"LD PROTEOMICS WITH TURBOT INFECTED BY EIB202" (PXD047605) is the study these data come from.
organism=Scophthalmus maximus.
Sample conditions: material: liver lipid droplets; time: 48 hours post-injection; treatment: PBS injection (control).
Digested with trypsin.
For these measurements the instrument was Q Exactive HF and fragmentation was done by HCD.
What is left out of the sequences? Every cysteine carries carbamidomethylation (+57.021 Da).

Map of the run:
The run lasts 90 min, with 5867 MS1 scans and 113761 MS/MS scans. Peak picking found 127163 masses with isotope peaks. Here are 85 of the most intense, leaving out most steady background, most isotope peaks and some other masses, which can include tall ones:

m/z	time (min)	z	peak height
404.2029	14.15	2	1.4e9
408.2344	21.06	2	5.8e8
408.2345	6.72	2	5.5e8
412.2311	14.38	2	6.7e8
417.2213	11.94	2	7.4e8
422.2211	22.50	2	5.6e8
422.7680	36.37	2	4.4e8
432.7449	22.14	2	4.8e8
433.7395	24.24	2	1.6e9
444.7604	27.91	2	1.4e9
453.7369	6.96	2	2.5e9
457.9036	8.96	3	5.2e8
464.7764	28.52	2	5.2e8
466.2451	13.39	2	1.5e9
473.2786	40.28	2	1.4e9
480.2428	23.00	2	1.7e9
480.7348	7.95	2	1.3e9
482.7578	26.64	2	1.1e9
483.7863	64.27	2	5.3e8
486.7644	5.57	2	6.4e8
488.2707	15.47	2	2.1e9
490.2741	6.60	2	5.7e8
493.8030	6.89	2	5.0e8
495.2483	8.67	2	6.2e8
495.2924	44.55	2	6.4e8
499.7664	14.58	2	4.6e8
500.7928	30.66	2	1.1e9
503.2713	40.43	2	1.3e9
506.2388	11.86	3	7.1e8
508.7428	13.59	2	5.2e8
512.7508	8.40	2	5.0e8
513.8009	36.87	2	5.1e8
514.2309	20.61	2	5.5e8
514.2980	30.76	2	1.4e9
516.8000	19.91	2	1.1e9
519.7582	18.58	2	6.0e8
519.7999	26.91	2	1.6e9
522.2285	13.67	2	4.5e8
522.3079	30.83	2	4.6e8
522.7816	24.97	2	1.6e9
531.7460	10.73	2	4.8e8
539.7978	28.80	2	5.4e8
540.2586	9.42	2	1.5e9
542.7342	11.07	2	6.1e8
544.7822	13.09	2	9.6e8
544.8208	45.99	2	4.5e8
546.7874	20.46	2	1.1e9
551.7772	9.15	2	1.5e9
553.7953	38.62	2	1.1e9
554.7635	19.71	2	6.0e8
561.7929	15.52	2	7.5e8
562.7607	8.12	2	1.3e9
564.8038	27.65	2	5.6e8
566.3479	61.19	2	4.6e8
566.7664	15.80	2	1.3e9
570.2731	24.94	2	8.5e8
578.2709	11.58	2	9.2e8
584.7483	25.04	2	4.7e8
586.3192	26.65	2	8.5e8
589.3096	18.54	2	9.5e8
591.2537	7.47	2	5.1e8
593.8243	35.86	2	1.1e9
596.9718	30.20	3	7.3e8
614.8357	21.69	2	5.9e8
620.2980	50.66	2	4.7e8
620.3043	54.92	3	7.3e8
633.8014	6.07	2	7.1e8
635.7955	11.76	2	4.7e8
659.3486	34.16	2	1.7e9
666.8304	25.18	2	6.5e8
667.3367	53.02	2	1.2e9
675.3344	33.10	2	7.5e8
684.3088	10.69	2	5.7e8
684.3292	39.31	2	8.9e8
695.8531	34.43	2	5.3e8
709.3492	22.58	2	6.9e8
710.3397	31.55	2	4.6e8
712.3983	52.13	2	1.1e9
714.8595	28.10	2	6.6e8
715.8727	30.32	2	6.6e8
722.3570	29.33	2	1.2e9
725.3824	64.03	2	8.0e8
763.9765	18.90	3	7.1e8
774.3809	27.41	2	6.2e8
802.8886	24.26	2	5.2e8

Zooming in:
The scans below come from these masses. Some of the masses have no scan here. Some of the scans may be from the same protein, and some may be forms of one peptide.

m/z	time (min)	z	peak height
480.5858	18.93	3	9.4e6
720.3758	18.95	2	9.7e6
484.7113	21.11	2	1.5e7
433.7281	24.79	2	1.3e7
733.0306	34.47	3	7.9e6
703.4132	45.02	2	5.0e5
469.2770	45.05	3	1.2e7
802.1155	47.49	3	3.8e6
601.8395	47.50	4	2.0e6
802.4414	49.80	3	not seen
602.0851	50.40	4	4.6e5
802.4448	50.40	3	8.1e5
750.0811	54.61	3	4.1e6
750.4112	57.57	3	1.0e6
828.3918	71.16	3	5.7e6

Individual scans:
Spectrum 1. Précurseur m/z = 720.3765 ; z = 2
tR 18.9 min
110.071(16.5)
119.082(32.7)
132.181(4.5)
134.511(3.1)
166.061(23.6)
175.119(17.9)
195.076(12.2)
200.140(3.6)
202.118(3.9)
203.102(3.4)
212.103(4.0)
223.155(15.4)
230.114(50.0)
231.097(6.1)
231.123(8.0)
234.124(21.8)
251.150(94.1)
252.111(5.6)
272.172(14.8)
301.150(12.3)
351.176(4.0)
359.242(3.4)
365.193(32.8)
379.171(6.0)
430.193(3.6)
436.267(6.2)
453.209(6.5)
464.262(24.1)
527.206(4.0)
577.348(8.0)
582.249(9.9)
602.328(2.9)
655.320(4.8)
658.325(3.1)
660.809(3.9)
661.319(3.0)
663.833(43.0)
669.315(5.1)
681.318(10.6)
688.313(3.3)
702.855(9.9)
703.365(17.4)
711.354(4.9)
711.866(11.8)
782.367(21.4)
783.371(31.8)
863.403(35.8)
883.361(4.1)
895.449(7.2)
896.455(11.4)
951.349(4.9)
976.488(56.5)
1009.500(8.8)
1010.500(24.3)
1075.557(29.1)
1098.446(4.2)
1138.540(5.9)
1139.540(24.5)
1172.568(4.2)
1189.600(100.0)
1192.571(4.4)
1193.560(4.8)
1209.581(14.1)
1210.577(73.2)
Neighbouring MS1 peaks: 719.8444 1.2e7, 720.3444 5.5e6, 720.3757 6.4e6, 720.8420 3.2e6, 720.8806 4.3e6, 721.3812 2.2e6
Assigned peaks: 175.119: y1; 359.242: y3; 602.328: y5; 863.403: y7; 976.488: y8; 1075.557: y9; 1189.600: y10; 663.833: y11^2+; 251.150: b2; 365.193: b3; 464.262: b4; 577.348: b5; 1172.568: y10-17; 655.320: y11-17^2+; 223.155: a2; 436.267: a4; 711.866: precursor-17^2+; 252.111: internal HN; 351.176: internal HNV; 110.071: imm. H
Match: LHNVICTNELAR (prob. 0.99)
Protein: Retinol dehydrogenase 11 (All-trans/9-cis/11-cis) (SMAX5B_014038, A0A2U9BHH7)
Looks chimeric with: TQAENLTVEYDR (2+), giving 230.114: b2; 301.150: b3; 430.193: b4; 453.209: y3; 582.249: y4; 681.318: y5; 782.367: y6; 895.449: y7; 1009.500: y8; 1138.540: y9; 1209.581: y10

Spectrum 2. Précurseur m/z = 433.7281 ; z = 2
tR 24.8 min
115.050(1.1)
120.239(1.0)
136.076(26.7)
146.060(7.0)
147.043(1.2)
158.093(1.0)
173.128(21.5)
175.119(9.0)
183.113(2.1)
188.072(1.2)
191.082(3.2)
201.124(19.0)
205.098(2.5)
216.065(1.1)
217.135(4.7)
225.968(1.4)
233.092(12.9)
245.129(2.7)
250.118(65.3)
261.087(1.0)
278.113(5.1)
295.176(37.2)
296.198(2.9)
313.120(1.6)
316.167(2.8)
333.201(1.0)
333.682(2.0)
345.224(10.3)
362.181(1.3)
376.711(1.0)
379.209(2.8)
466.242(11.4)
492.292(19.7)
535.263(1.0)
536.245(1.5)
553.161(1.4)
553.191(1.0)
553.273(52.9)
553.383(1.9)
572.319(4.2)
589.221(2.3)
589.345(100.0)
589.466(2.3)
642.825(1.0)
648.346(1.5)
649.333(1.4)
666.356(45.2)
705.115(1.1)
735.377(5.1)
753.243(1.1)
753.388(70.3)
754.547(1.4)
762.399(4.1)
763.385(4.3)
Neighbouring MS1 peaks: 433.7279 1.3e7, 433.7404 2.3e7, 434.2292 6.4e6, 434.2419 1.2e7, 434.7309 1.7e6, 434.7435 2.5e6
Assigned peaks: 175.119: y1; 345.224: y3; 492.292: y4; 589.345: y5; 295.176: y5^2+; 376.711: y6^2+; 278.113: b2; 158.093: y1-17; 572.319: y5-17; 735.377: y6-17; 261.087: b2-17; 250.118: a2; 217.135: internal PF-28; 245.129: internal PF; 316.167: internal PFA; 136.076: imm. Y
Match: NYPFAVR (prob. 0.90)
Protein: Retinol dehydrogenase 11 (All-trans/9-cis/11-cis) (SMAX5B_014038, A0A2U9BHH7)

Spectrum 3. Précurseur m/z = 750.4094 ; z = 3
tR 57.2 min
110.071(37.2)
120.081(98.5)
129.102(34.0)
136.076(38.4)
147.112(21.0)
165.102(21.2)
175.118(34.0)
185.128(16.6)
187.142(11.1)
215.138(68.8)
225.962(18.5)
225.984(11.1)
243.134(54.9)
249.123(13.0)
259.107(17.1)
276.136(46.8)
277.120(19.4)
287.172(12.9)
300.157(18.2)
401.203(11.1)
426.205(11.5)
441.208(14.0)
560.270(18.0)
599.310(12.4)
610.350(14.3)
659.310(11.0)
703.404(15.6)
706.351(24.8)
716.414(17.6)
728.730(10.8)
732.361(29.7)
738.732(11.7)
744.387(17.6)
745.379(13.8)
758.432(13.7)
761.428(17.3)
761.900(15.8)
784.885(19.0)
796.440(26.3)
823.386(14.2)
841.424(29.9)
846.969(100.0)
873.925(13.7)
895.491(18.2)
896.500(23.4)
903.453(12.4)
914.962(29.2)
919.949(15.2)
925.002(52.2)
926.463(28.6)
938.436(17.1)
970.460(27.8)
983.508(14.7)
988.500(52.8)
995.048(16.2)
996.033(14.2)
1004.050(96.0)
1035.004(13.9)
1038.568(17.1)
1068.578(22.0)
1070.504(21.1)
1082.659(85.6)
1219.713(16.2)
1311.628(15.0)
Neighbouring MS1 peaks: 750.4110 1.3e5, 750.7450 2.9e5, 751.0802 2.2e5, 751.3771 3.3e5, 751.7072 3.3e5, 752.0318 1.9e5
Assigned peaks: 175.118: y1; 1082.659: y10; 1219.713: y11; 610.350: y11^2+; 703.404: y13^2+; 796.440: y15^2+; 846.969: y16^2+; 896.500: y17^2+; 925.002: y18^2+; 1004.050: y20^2+; 1068.578: y21^2+; 243.134: b2; 300.157: b3; 401.203: b4; 995.048: y20-18^2+; 215.138: a2; 110.071: imm. H
Match: LEGTGVTAN[Deamidated]SVHPGIVLTDVIR (prob. 0.95)
Protein: Retinol dehydrogenase 11 (All-trans/9-cis/11-cis) (SMAX5B_014038, A0A2U9BHH7)

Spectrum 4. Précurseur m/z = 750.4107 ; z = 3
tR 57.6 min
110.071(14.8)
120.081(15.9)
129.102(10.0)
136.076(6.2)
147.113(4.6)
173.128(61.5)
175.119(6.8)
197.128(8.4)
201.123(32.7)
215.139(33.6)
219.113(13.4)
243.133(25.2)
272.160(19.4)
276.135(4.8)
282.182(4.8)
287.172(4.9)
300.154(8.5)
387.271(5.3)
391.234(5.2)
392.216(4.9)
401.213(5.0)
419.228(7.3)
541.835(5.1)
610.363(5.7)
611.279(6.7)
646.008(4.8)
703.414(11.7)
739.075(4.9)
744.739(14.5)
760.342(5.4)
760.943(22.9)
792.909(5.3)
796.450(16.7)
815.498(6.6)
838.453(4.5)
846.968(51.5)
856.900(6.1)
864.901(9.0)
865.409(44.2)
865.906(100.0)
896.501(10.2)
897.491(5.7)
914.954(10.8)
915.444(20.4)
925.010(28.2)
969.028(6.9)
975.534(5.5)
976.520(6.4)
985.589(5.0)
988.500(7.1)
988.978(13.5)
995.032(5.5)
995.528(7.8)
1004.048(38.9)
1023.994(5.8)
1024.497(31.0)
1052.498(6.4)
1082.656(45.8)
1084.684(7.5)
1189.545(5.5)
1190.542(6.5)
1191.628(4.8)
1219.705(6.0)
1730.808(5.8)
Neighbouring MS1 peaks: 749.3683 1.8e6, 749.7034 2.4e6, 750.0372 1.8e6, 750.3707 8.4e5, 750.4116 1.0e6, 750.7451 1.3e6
Same precursor as scan 3 and at about the same time. Recurring here: scan 3's y11, y11^2+, y13^2+, y15^2+, y16^2+, y17^2+, y18^2+ and y20^2+.
Assigned peaks: 175.119: y1; 387.271: y3; 815.498: y7; 1082.656: y10; 541.835: y10^2+; 1219.705: y11; 610.363: y11^2+; 703.414: y13^2+; 796.450: y15^2+; 846.968: y16^2+; 896.501: y17^2+; 925.010: y18^2+; 975.534: y19^2+; 1004.048: y20^2+; 243.133: b2; 300.154: b3; 838.453: y16-17^2+; 995.032: y20-18^2+; 995.528: y20-17^2+; 215.139: a2; 272.160: a3; 744.739: precursor-17^3+; 173.128: internal VT-28; 201.123: internal VT; 110.071: imm. H
Match: LEGTGVTAN[Deamidated]SVHPGIVLTDVIR (prob. 0.95)
Protein: Retinol dehydrogenase 11 (All-trans/9-cis/11-cis) (SMAX5B_014038, A0A2U9BHH7)

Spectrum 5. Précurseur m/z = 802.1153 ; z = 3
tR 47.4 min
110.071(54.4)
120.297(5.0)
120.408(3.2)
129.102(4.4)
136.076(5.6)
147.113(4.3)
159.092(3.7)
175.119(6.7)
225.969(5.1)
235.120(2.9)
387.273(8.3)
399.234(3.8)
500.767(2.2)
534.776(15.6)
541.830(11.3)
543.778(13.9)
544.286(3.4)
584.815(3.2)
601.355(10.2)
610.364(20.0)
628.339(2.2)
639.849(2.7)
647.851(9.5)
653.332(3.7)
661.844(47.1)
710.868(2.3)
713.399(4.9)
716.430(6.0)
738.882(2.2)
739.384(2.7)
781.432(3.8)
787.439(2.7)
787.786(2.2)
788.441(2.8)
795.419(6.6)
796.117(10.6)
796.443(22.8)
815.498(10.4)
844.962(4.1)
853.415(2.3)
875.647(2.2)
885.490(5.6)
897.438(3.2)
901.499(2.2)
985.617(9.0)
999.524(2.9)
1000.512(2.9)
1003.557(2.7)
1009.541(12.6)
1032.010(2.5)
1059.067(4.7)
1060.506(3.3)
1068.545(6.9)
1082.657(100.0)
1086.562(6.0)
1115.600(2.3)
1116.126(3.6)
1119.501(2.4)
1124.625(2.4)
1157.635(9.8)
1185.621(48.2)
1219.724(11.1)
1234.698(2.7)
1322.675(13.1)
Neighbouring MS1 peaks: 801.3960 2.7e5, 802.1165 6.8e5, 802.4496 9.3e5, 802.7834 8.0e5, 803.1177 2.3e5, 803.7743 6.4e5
Against scan 4, this peptide measures about 155.11 Da heavier. The peaks in common include scan 4's y1, y3, y7, y10, y10^2+, y11 and y11^2+.
Assigned peaks: 175.119: y1; 387.273: y3; 716.430: y6; 815.498: y7; 985.617: y9; 1082.657: y10; 541.830: y10^2+; 1219.724: y11; 610.364: y11^2+; 1003.557: y20^2+; 1124.625: y22^2+; 399.234: b3; 713.399: b7; 885.490: b9; 999.524: b10; 1086.562: b11; 543.778: b11^2+; 1185.621: b12; 1322.675: b13; 661.844: b13^2+; 738.882: b15^2+; 795.419: b16^2+; 844.962: b17^2+; 901.499: b18^2+; 1009.541: b20^2+; 1059.067: b21^2+; 1115.600: b22^2+; 601.355: y11-18^2+; 787.439: y15-17^2+; 1116.126: y22-17^2+; 1068.545: b11-18; 534.776: b11-18^2+; 653.332: b13-17^2+; 1000.512: b20-18^2+; 1157.635: a12; 796.117: precursor-18^3+; 796.443: precursor-17^3+; 235.120: internal HP; 110.071: imm. H; 739.384: b15^2+ iso1
Match: RLEGTGVTANSVHPGIVLTDVIR (prob. 0.99)
Protein: Retinol dehydrogenase 11 (All-trans/9-cis/11-cis) (SMAX5B_014038, A0A2U9BHH7)

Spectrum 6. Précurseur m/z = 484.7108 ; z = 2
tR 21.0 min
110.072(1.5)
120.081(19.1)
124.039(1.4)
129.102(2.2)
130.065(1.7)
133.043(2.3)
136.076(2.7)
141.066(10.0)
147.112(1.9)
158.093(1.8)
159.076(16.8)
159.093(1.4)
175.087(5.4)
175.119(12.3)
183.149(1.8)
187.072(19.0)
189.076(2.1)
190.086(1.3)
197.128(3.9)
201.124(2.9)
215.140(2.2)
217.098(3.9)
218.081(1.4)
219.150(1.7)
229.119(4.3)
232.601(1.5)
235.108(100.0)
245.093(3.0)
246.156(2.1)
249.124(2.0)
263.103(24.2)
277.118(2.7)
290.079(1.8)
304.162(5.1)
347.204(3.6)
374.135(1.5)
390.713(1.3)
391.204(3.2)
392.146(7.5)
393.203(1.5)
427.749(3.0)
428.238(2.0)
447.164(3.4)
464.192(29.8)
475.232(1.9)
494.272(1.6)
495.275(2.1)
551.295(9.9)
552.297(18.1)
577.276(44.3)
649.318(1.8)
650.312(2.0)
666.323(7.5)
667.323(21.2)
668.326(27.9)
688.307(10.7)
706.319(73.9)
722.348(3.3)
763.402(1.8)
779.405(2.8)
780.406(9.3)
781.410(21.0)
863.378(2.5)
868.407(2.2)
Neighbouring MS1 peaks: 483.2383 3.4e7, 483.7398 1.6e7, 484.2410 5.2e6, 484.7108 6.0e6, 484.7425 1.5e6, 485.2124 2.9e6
Assigned peaks: 175.119: y1; 304.162: y2; 464.192: y3; 577.276: y4; 706.319: y5; 263.103: b2; 392.146: b3; 158.093: y1-17; 447.164: y3-17; 688.307: y5-18; 245.093: b2-18; 374.135: b3-18; 235.108: a2; 249.124: internal FE-28; 277.118: internal FE; 290.079: internal CE; 120.081: imm. F; 133.043: imm. C(cam)
Match: DFEICER (prob. 0.99)
Protein: Retinol dehydrogenase 11 (All-trans/9-cis/11-cis) (SMAX5B_014038, A0A2U9BHH7)

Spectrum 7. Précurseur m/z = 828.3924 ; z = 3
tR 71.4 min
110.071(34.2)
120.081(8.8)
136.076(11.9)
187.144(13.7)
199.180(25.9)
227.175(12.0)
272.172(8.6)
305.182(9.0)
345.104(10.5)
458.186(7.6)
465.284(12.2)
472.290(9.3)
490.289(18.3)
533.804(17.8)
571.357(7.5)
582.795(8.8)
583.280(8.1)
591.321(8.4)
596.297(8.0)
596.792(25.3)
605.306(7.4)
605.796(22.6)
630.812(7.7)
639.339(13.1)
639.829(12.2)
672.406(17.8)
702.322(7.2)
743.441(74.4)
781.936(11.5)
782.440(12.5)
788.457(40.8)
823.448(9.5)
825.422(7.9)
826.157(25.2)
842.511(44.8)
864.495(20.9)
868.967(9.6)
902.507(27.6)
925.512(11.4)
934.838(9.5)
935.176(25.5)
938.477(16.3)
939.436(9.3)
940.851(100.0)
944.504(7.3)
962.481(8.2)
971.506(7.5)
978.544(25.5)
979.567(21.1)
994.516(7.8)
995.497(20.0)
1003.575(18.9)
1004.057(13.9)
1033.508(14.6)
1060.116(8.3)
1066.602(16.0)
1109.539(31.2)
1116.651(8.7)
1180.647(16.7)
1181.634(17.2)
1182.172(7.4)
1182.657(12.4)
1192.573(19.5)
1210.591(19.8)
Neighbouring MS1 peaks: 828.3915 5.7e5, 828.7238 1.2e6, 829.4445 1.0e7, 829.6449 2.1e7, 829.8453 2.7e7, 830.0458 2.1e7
Assigned peaks: 305.182: y3; 962.481: y9; 1033.508: y10; 939.436: b10-18; 136.076: imm. Y
Match: SPEEGAVSSIYCAVAEETQGITGK (prob. 0.60); or anything else (prob. 0.40)
Protein: Retinol dehydrogenase 11 (All-trans/9-cis/11-cis) (SMAX5B_014038, A0A2U9BHH7), if the peptide is right

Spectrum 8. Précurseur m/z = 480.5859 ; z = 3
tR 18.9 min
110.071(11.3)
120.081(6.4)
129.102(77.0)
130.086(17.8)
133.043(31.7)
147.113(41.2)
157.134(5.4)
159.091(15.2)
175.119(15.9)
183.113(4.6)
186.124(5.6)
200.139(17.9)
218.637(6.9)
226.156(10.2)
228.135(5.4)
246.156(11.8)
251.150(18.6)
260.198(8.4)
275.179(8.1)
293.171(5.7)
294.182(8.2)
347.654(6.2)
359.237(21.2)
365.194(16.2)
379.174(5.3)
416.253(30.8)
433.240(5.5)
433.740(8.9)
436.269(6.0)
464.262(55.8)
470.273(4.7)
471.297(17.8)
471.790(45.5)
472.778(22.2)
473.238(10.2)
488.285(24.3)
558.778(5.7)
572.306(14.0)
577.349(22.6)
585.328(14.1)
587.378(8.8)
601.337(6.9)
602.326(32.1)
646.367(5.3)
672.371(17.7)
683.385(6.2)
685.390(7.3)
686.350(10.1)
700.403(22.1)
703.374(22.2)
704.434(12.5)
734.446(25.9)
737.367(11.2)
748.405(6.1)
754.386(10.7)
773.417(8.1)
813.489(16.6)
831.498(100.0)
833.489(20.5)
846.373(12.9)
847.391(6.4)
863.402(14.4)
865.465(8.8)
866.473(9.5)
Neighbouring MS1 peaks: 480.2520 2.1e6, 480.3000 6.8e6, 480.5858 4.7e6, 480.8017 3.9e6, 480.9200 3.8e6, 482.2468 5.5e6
The same neutral mass as scan 1, in a different charge state and at about the same time. The peaks in common include that scan's b2, b3, b4, b5, y1, y3, y5 and y7.
Assigned peaks: 175.119: y1; 246.156: y2; 359.237: y3; 488.285: y4; 602.326: y5; 703.374: y6; 863.402: y7; 251.150: b2; 365.194: b3; 464.262: b4; 577.349: b5; 470.273: y4-18; 686.350: y6-17; 846.373: y7-17; 436.269: a4; 110.071: imm. H; 133.043: imm. C(cam)
Match: LHNVICTNELAR (prob. 0.99)
Protein: Retinol dehydrogenase 11 (All-trans/9-cis/11-cis) (SMAX5B_014038, A0A2U9BHH7)
Looks chimeric with: KPFVEVIK (2+), giving 147.113: y1; 226.156: b2; 260.198: y2; 587.378: y5; 601.337: b5; 700.403: b6; 734.446: y6; 813.489: b7; 831.498: y7

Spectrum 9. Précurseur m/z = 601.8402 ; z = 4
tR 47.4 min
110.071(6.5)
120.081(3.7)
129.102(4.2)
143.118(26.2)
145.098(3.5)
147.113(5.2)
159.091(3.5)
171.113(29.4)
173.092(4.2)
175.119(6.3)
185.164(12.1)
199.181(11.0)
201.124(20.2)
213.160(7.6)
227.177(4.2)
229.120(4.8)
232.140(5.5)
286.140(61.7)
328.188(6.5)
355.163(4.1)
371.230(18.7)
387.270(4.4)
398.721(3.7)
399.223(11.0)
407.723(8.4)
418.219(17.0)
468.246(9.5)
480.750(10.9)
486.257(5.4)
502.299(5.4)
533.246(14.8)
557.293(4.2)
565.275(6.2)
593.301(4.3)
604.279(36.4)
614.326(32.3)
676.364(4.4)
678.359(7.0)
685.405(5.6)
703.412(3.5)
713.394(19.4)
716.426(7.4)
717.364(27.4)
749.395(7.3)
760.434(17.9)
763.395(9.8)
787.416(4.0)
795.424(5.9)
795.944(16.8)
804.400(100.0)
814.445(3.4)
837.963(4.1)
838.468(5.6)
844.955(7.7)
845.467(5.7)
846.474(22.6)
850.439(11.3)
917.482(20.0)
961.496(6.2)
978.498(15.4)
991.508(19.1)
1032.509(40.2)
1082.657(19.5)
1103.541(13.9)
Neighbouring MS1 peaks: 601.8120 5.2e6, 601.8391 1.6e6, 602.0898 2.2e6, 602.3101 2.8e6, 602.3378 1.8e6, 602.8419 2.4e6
The same neutral mass as scan 5, at another charge and at about the same time. Recurring here: that scan's b7, b16^2+, b17^2+, y1, y3, y6 and y10.
Assigned peaks: 175.119: y1; 387.270: y3; 502.299: y4; 716.426: y6; 1082.657: y10; 703.412: y13^2+; 760.434: y14^2+; 795.944: y15^2+; 846.474: y16^2+; 614.326: b6; 713.394: b7; 814.445: b8; 407.723: b8^2+; 795.424: b16^2+; 844.955: b17^2+; 837.963: y16-17^2+; 398.721: b8-18^2+; 328.188: internal DVI; 110.071: imm. H; 838.468: y16-17^2+ iso1
Match: RLEGTGVTANSVHPGIVLTDVIR (prob. 0.99)
Protein: Retinol dehydrogenase 11 (All-trans/9-cis/11-cis) (SMAX5B_014038, A0A2U9BHH7)
Looks chimeric with: LIQTALDAFGR (2+), giving 227.177: b2; 232.140: y2; 565.275: y5; 678.359: y6; 749.395: y7; 850.439: y8; 978.498: y9

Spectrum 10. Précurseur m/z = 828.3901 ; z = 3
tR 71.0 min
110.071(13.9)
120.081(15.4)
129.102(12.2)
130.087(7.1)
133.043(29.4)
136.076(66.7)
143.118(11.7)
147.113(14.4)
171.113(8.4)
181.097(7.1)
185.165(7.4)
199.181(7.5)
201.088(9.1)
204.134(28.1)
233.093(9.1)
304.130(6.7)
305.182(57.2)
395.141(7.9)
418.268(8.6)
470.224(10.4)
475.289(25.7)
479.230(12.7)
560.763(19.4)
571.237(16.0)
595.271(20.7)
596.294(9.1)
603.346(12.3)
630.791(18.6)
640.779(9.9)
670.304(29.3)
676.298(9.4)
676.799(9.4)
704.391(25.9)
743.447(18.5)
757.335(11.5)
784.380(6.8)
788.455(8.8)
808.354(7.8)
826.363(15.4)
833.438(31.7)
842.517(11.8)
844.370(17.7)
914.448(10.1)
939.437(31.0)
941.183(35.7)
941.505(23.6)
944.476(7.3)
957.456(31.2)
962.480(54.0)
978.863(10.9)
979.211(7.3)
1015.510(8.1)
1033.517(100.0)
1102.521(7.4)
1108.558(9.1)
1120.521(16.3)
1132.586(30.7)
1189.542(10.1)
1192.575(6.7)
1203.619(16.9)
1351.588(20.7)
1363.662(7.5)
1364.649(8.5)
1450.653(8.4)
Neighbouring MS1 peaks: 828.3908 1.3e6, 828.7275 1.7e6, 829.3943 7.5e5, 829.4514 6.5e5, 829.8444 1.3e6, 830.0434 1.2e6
Assigned peaks: 147.113: y1; 204.134: y2; 305.182: y3; 418.268: y4; 475.289: y5; 603.346: y6; 704.391: y7; 833.438: y8; 962.480: y9; 1033.517: y10; 1132.586: y11; 1203.619: y12; 1363.662: y13; 571.237: b6; 670.304: b7; 757.335: b8; 844.370: b9; 957.456: b10; 1120.521: b11; 1351.588: b13; 1450.653: b14; 129.102: y1-18; 130.087: y1-17; 944.476: y9-18; 1015.510: y10-18; 826.363: b9-18; 939.437: b10-18; 143.118: internal AV-28; 171.113: internal AV; 201.088: internal AE; 395.141: internal YCA; 133.043: imm. C(cam); 136.076: imm. Y
Match: SPEEGAVSSIYCAVAEETQGITGK (prob. 0.90); or PSEEGAVSSIYCAVAEETQGITGK (prob. 0.05)
The peaks leave doubt about the order of one residue pair.
Protein: Retinol dehydrogenase 11 (All-trans/9-cis/11-cis) (SMAX5B_014038, A0A2U9BHH7)

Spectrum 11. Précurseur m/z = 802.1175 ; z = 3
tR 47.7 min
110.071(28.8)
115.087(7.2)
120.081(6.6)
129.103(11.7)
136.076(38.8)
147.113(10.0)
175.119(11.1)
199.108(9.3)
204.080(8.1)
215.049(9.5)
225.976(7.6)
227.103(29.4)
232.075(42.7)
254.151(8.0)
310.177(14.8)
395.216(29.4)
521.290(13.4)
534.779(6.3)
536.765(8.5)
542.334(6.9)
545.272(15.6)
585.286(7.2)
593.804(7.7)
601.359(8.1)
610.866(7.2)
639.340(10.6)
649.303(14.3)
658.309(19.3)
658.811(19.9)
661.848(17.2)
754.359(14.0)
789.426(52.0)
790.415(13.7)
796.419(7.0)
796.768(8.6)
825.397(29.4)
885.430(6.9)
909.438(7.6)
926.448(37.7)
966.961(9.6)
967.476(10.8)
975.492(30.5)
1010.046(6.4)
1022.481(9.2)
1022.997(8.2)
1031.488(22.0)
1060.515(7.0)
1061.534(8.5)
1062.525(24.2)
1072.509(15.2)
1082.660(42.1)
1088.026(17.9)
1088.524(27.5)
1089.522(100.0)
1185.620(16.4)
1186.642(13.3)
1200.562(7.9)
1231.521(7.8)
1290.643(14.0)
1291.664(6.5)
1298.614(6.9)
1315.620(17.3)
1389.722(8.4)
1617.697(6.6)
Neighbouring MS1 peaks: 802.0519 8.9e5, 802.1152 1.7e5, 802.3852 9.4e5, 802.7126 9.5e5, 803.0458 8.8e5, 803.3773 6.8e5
The same precursor as scan 5 and at about the same time. The peaks in common include scan 5's b12, b13^2+, y1 and y10.
Assigned peaks: 175.119: y1; 1082.660: y10; 1185.620: b12; 661.848: b13^2+; 601.359: y11-18^2+; 796.419: b8-18; 534.779: b11-18^2+; 110.071: imm. H
Match: RLEGTGVTANSVHPGIVLTDVIR (prob. 0.60); or anything else (prob. 0.40)
Protein: Retinol dehydrogenase 11 (All-trans/9-cis/11-cis) (SMAX5B_014038, A0A2U9BHH7), if the peptide is right

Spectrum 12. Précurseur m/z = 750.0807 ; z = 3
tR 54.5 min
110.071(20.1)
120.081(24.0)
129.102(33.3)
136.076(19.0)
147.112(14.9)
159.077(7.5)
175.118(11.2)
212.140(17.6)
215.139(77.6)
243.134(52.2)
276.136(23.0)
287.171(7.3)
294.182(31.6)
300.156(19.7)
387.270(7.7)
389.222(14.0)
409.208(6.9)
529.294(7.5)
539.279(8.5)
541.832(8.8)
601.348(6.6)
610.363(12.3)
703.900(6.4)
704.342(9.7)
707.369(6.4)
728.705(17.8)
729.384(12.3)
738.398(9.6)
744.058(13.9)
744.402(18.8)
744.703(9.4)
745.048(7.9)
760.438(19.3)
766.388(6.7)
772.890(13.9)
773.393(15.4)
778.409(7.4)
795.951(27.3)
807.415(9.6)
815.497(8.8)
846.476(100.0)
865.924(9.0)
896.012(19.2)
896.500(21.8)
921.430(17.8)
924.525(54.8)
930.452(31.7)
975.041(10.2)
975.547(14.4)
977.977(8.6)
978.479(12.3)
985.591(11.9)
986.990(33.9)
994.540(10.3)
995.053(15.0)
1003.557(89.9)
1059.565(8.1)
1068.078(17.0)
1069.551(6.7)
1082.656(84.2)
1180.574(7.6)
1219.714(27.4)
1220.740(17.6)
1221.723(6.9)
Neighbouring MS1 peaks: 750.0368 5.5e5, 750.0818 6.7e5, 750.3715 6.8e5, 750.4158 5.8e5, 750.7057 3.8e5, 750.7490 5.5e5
Against scan 3, this peptide measures about 0.99 Da lighter. Recurring here: that scan's b2, b3, y1, y10, y11 and y11^2+. Moved by the same mass, divided by the ion's charge: that scan's y15^2+ to 795.951, y16^2+ to 846.476, y17^2+ to 896.012, y18^2+ to 924.525, y20^2+ to 1003.557.
Assigned peaks: 175.118: y1; 387.270: y3; 815.497: y7; 1082.656: y10; 541.832: y10^2+; 1219.714: y11; 610.363: y11^2+; 760.438: y14^2+; 795.951: y15^2+; 846.476: y16^2+; 896.012: y17^2+; 924.525: y18^2+; 975.041: y19^2+; 1003.557: y20^2+; 1068.078: y21^2+; 243.134: b2; 300.156: b3; 729.384: b8; 930.452: b10; 994.540: y20-18^2+; 1059.565: y21-17^2+; 539.279: b6-18; 215.139: a2; 744.402: precursor-17^3+; 159.077: internal GT; 110.071: imm. H; 975.547: y19^2+ iso1
Match: LEGTGVTANSVHPGIVLTDVIR (prob. 0.99)
Protein: Retinol dehydrogenase 11 (All-trans/9-cis/11-cis) (SMAX5B_014038, A0A2U9BHH7)

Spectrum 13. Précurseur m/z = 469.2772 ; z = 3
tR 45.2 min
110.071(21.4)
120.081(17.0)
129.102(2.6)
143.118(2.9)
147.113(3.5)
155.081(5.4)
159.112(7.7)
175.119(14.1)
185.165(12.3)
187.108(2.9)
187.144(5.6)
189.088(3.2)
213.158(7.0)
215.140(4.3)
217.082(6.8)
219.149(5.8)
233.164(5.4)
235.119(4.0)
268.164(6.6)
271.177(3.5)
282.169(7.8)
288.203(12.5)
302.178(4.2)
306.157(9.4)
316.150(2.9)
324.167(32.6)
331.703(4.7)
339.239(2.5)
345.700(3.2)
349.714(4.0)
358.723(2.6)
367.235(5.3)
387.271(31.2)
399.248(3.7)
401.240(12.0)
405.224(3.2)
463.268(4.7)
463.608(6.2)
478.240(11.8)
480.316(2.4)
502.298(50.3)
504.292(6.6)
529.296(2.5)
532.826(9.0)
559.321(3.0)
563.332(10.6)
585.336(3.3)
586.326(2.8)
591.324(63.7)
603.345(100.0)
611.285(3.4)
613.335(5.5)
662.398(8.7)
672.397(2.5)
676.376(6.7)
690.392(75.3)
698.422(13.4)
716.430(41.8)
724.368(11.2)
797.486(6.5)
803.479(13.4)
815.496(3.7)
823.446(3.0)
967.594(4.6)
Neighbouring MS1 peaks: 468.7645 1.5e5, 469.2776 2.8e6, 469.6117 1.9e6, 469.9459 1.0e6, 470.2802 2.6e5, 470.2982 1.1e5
Against scan 12, the neutral mass is about 842.41 Da lighter. The peaks in common include that scan's y1, y3 and y7.
Assigned peaks: 175.119: y1; 288.203: y2; 387.271: y3; 502.298: y4; 603.345: y5; 302.178: y5^2+; 716.430: y6; 358.723: y6^2+; 815.496: y7; 187.108: b2; 324.167: b3; 478.240: b5; 591.324: b6; 690.392: b7; 345.700: b7^2+; 803.479: b8; 271.177: y2-17; 585.336: y5-18; 698.422: y6-18; 349.714: y6-18^2+; 797.486: y7-18; 399.248: y7-18^2+; 967.594: y9-18; 532.826: y10-18^2+; 306.157: b3-18; 159.112: a2; 563.332: a6; 662.398: a7; 463.268: precursor-18^3+; 155.081: internal PG; 185.165: internal IV-28; 187.144: internal LT-28; 189.088: internal TD-28; 213.158: internal IV; 215.140: internal LT; 217.082: internal TD; 235.119: internal HP; 268.164: internal PGI; 316.150: internal TDV; 367.235: internal PGIV; 405.224: internal HPGI; 480.316: internal PGIVL; 110.071: imm. H
Match: SVHPGIVLTDVIR (prob. 0.99)
Protein: Retinol dehydrogenase 11 (All-trans/9-cis/11-cis) (SMAX5B_014038, A0A2U9BHH7)

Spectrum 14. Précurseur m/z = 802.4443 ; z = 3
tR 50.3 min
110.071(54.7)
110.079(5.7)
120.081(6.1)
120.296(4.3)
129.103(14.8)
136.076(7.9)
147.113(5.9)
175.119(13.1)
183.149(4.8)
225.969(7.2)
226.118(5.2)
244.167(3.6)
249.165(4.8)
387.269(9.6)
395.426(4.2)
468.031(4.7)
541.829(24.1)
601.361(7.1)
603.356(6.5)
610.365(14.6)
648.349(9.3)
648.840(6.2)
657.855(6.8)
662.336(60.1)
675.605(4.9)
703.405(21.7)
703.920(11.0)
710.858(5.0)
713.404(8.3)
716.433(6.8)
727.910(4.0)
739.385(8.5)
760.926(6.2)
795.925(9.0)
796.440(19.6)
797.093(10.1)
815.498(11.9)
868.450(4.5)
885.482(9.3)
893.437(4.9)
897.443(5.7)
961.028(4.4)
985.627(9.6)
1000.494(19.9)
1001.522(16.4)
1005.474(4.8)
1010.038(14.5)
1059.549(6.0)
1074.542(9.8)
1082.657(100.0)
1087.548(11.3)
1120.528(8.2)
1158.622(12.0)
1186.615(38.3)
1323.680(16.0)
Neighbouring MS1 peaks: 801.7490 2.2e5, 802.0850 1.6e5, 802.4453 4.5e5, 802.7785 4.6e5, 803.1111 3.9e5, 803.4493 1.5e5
Compared with scan 9, the neutral mass is about 0.98 Da heavier. Recurring here: that scan's b7, y1, y3, y6, y10 and y13^2+. Moved by the same mass, divided by the ion's charge: that scan's b16^2+ to 795.925, y14^2+ to 760.926, y15^2+ to 796.440.
Assigned peaks: 175.119: y1; 387.269: y3; 603.356: y5; 716.433: y6; 815.498: y7; 1082.657: y10; 541.829: y10^2+; 610.365: y11^2+; 703.405: y13^2+; 760.926: y14^2+; 796.440: y15^2+; 713.404: b7; 885.482: b9; 1000.494: b10; 1087.548: b11; 1186.615: b12; 1323.680: b13; 662.336: b13^2+; 710.858: b14^2+; 739.385: b15^2+; 795.925: b16^2+; 1010.038: b20^2+; 1059.549: b21^2+; 601.361: y11-18^2+; 868.450: b9-17; 1001.522: b20-17^2+; 1158.622: a12; 110.071: imm. H
Match: RLEGTGVTAN[Deamidated]SVHPGIVLTDVIR (prob. 0.99)
Protein: Retinol dehydrogenase 11 (All-trans/9-cis/11-cis) (SMAX5B_014038, A0A2U9BHH7)

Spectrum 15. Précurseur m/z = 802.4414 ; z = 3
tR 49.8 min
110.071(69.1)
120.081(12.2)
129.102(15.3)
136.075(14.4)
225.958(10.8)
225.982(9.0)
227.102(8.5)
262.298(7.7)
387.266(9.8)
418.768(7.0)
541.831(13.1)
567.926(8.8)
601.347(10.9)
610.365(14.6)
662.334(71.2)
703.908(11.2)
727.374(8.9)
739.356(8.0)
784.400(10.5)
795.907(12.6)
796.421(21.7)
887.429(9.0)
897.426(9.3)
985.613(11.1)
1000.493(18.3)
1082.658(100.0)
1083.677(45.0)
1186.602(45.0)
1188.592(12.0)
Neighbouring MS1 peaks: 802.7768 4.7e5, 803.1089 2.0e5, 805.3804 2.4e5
The same precursor as scan 14. The peaks in common include scan 14's b10, b12, b13^2+, b16^2+, y3, y10, y10^2+ and y11^2+.
Assigned peaks: 387.266: y3; 985.613: y9; 1082.658: y10; 541.831: y10^2+; 610.365: y11^2+; 1000.493: b10; 1186.602: b12; 662.334: b13^2+; 795.907: b16^2+; 601.347: y11-18^2+; 796.421: b8-18; 110.071: imm. H
Match: RLEGTGVTAN[Deamidated]SVHPGIVLTDVIR (prob. 0.85); or anything else (prob. 0.15)
Protein: Retinol dehydrogenase 11 (All-trans/9-cis/11-cis) (SMAX5B_014038, A0A2U9BHH7)

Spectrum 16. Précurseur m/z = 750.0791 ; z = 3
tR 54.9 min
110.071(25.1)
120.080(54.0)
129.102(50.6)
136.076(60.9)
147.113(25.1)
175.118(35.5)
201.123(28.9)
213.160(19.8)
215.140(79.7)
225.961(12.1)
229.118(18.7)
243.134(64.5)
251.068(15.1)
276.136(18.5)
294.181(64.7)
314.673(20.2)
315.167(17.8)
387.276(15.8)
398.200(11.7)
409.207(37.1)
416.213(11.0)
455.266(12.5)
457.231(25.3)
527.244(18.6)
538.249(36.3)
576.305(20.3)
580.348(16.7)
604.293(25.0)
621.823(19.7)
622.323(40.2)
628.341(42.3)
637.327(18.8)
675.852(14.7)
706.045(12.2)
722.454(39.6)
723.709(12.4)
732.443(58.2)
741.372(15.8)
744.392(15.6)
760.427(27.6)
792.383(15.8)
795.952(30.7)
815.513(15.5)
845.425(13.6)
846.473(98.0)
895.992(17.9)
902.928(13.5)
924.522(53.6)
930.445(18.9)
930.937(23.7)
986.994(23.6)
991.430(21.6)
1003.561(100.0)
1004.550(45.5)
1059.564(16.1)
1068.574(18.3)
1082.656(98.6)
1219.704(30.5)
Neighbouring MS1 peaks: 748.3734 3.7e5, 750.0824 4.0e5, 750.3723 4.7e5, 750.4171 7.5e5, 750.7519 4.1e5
Same precursor as scan 12 and at about the same time. The peaks in common include scan 12's y7, y10, y11, y14^2+, y15^2+, y16^2+, y18^2+ and y20^2+.
Assigned peaks: 175.118: y1; 387.276: y3; 815.513: y7; 1082.656: y10; 1219.704: y11; 760.427: y14^2+; 795.952: y15^2+; 846.473: y16^2+; 924.522: y18^2+; 1003.561: y20^2+; 243.134: b2; 930.445: b10; 1059.564: y21-17^2+; 215.140: a2; 744.392: precursor-17^3+; 201.123: internal VT; 213.160: internal IV; 315.167: internal GTGV; 110.071: imm. H
Match: LEGTGVTANSVHPGIVLTDVIR (prob. 0.99)
Protein: Retinol dehydrogenase 11 (All-trans/9-cis/11-cis) (SMAX5B_014038, A0A2U9BHH7)

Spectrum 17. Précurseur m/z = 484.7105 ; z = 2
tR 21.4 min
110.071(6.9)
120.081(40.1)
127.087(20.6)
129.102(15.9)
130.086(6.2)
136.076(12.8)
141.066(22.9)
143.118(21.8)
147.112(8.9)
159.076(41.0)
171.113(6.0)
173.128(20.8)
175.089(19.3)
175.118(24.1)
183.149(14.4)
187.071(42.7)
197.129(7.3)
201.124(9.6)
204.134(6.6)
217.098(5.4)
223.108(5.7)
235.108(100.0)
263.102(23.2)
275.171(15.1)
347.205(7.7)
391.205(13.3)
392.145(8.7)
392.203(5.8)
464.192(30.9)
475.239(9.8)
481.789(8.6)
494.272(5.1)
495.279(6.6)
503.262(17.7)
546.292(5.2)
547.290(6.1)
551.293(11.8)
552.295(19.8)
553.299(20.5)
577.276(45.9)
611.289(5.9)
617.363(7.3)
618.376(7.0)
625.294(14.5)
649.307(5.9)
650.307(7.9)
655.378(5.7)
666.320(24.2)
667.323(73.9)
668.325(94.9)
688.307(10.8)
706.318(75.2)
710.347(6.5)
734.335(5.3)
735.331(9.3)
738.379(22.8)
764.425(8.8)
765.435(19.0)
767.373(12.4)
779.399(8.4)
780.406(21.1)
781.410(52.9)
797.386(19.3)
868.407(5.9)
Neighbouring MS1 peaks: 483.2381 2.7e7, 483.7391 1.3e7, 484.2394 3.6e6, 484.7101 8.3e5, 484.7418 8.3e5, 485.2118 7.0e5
Same precursor as scan 6 and at about the same time. Shared peaks include scan 6's b2, b3, y1, y3, y4 and y5.
Assigned peaks: 175.118: y1; 464.192: y3; 577.276: y4; 706.318: y5; 263.102: b2; 392.145: b3; 688.307: y5-18; 235.108: a2; 120.081: imm. F
Match: DFEICER (prob. 0.95)
Protein: Retinol dehydrogenase 11 (All-trans/9-cis/11-cis) (SMAX5B_014038, A0A2U9BHH7)

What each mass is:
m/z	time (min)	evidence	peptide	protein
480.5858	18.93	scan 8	LHNVICTNELAR	Retinol dehydrogenase 11 (All-trans/9-cis/11-cis) (A0A2U9BHH7)
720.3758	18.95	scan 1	LHNVICTNELAR	Retinol dehydrogenase 11 (All-trans/9-cis/11-cis) (A0A2U9BHH7)
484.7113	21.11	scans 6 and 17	DFEICER	Retinol dehydrogenase 11 (All-trans/9-cis/11-cis) (A0A2U9BHH7)
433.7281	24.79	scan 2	NYPFAVR	Retinol dehydrogenase 11 (All-trans/9-cis/11-cis) (A0A2U9BHH7)
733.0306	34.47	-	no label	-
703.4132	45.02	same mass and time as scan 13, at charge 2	SVHPGIVLTDVIR	Retinol dehydrogenase 11 (All-trans/9-cis/11-cis) (A0A2U9BHH7)
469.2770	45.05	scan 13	SVHPGIVLTDVIR	Retinol dehydrogenase 11 (All-trans/9-cis/11-cis) (A0A2U9BHH7)
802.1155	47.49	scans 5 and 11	RLEGTGVTANSVHPGIVLTDVIR	Retinol dehydrogenase 11 (All-trans/9-cis/11-cis) (A0A2U9BHH7)
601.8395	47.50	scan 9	RLEGTGVTANSVHPGIVLTDVIR	Retinol dehydrogenase 11 (All-trans/9-cis/11-cis) (A0A2U9BHH7)
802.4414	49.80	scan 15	RLEGTGVTAN[Deamidated]SVHPGIVLTDVIR	Retinol dehydrogenase 11 (All-trans/9-cis/11-cis) (A0A2U9BHH7)
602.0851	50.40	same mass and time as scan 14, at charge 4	RLEGTGVTAN[Deamidated]SVHPGIVLTDVIR	Retinol dehydrogenase 11 (All-trans/9-cis/11-cis) (A0A2U9BHH7)
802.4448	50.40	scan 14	RLEGTGVTAN[Deamidated]SVHPGIVLTDVIR	Retinol dehydrogenase 11 (All-trans/9-cis/11-cis) (A0A2U9BHH7)
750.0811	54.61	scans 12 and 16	LEGTGVTANSVHPGIVLTDVIR	Retinol dehydrogenase 11 (All-trans/9-cis/11-cis) (A0A2U9BHH7)
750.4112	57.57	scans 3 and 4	LEGTGVTAN[Deamidated]SVHPGIVLTDVIR	Retinol dehydrogenase 11 (All-trans/9-cis/11-cis) (A0A2U9BHH7)
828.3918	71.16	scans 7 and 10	SPEEGAVSSIYCAVAEETQGITGK	Retinol dehydrogenase 11 (All-trans/9-cis/11-cis) (A0A2U9BHH7)

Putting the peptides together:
- Scans 1, 2, 3, 4, 5, 6, 8, 9, 10, 12, 13, 14, 15, 16 and 17: 7 peptides of Retinol dehydrogenase 11 (All-trans/9-cis/11-cis) (SMAX5B_014038, A0A2U9BHH7). These scans cover residues 209-250, 263-286 and 310-316 of its 321 residues. Scans 7 and 11 may belong here too.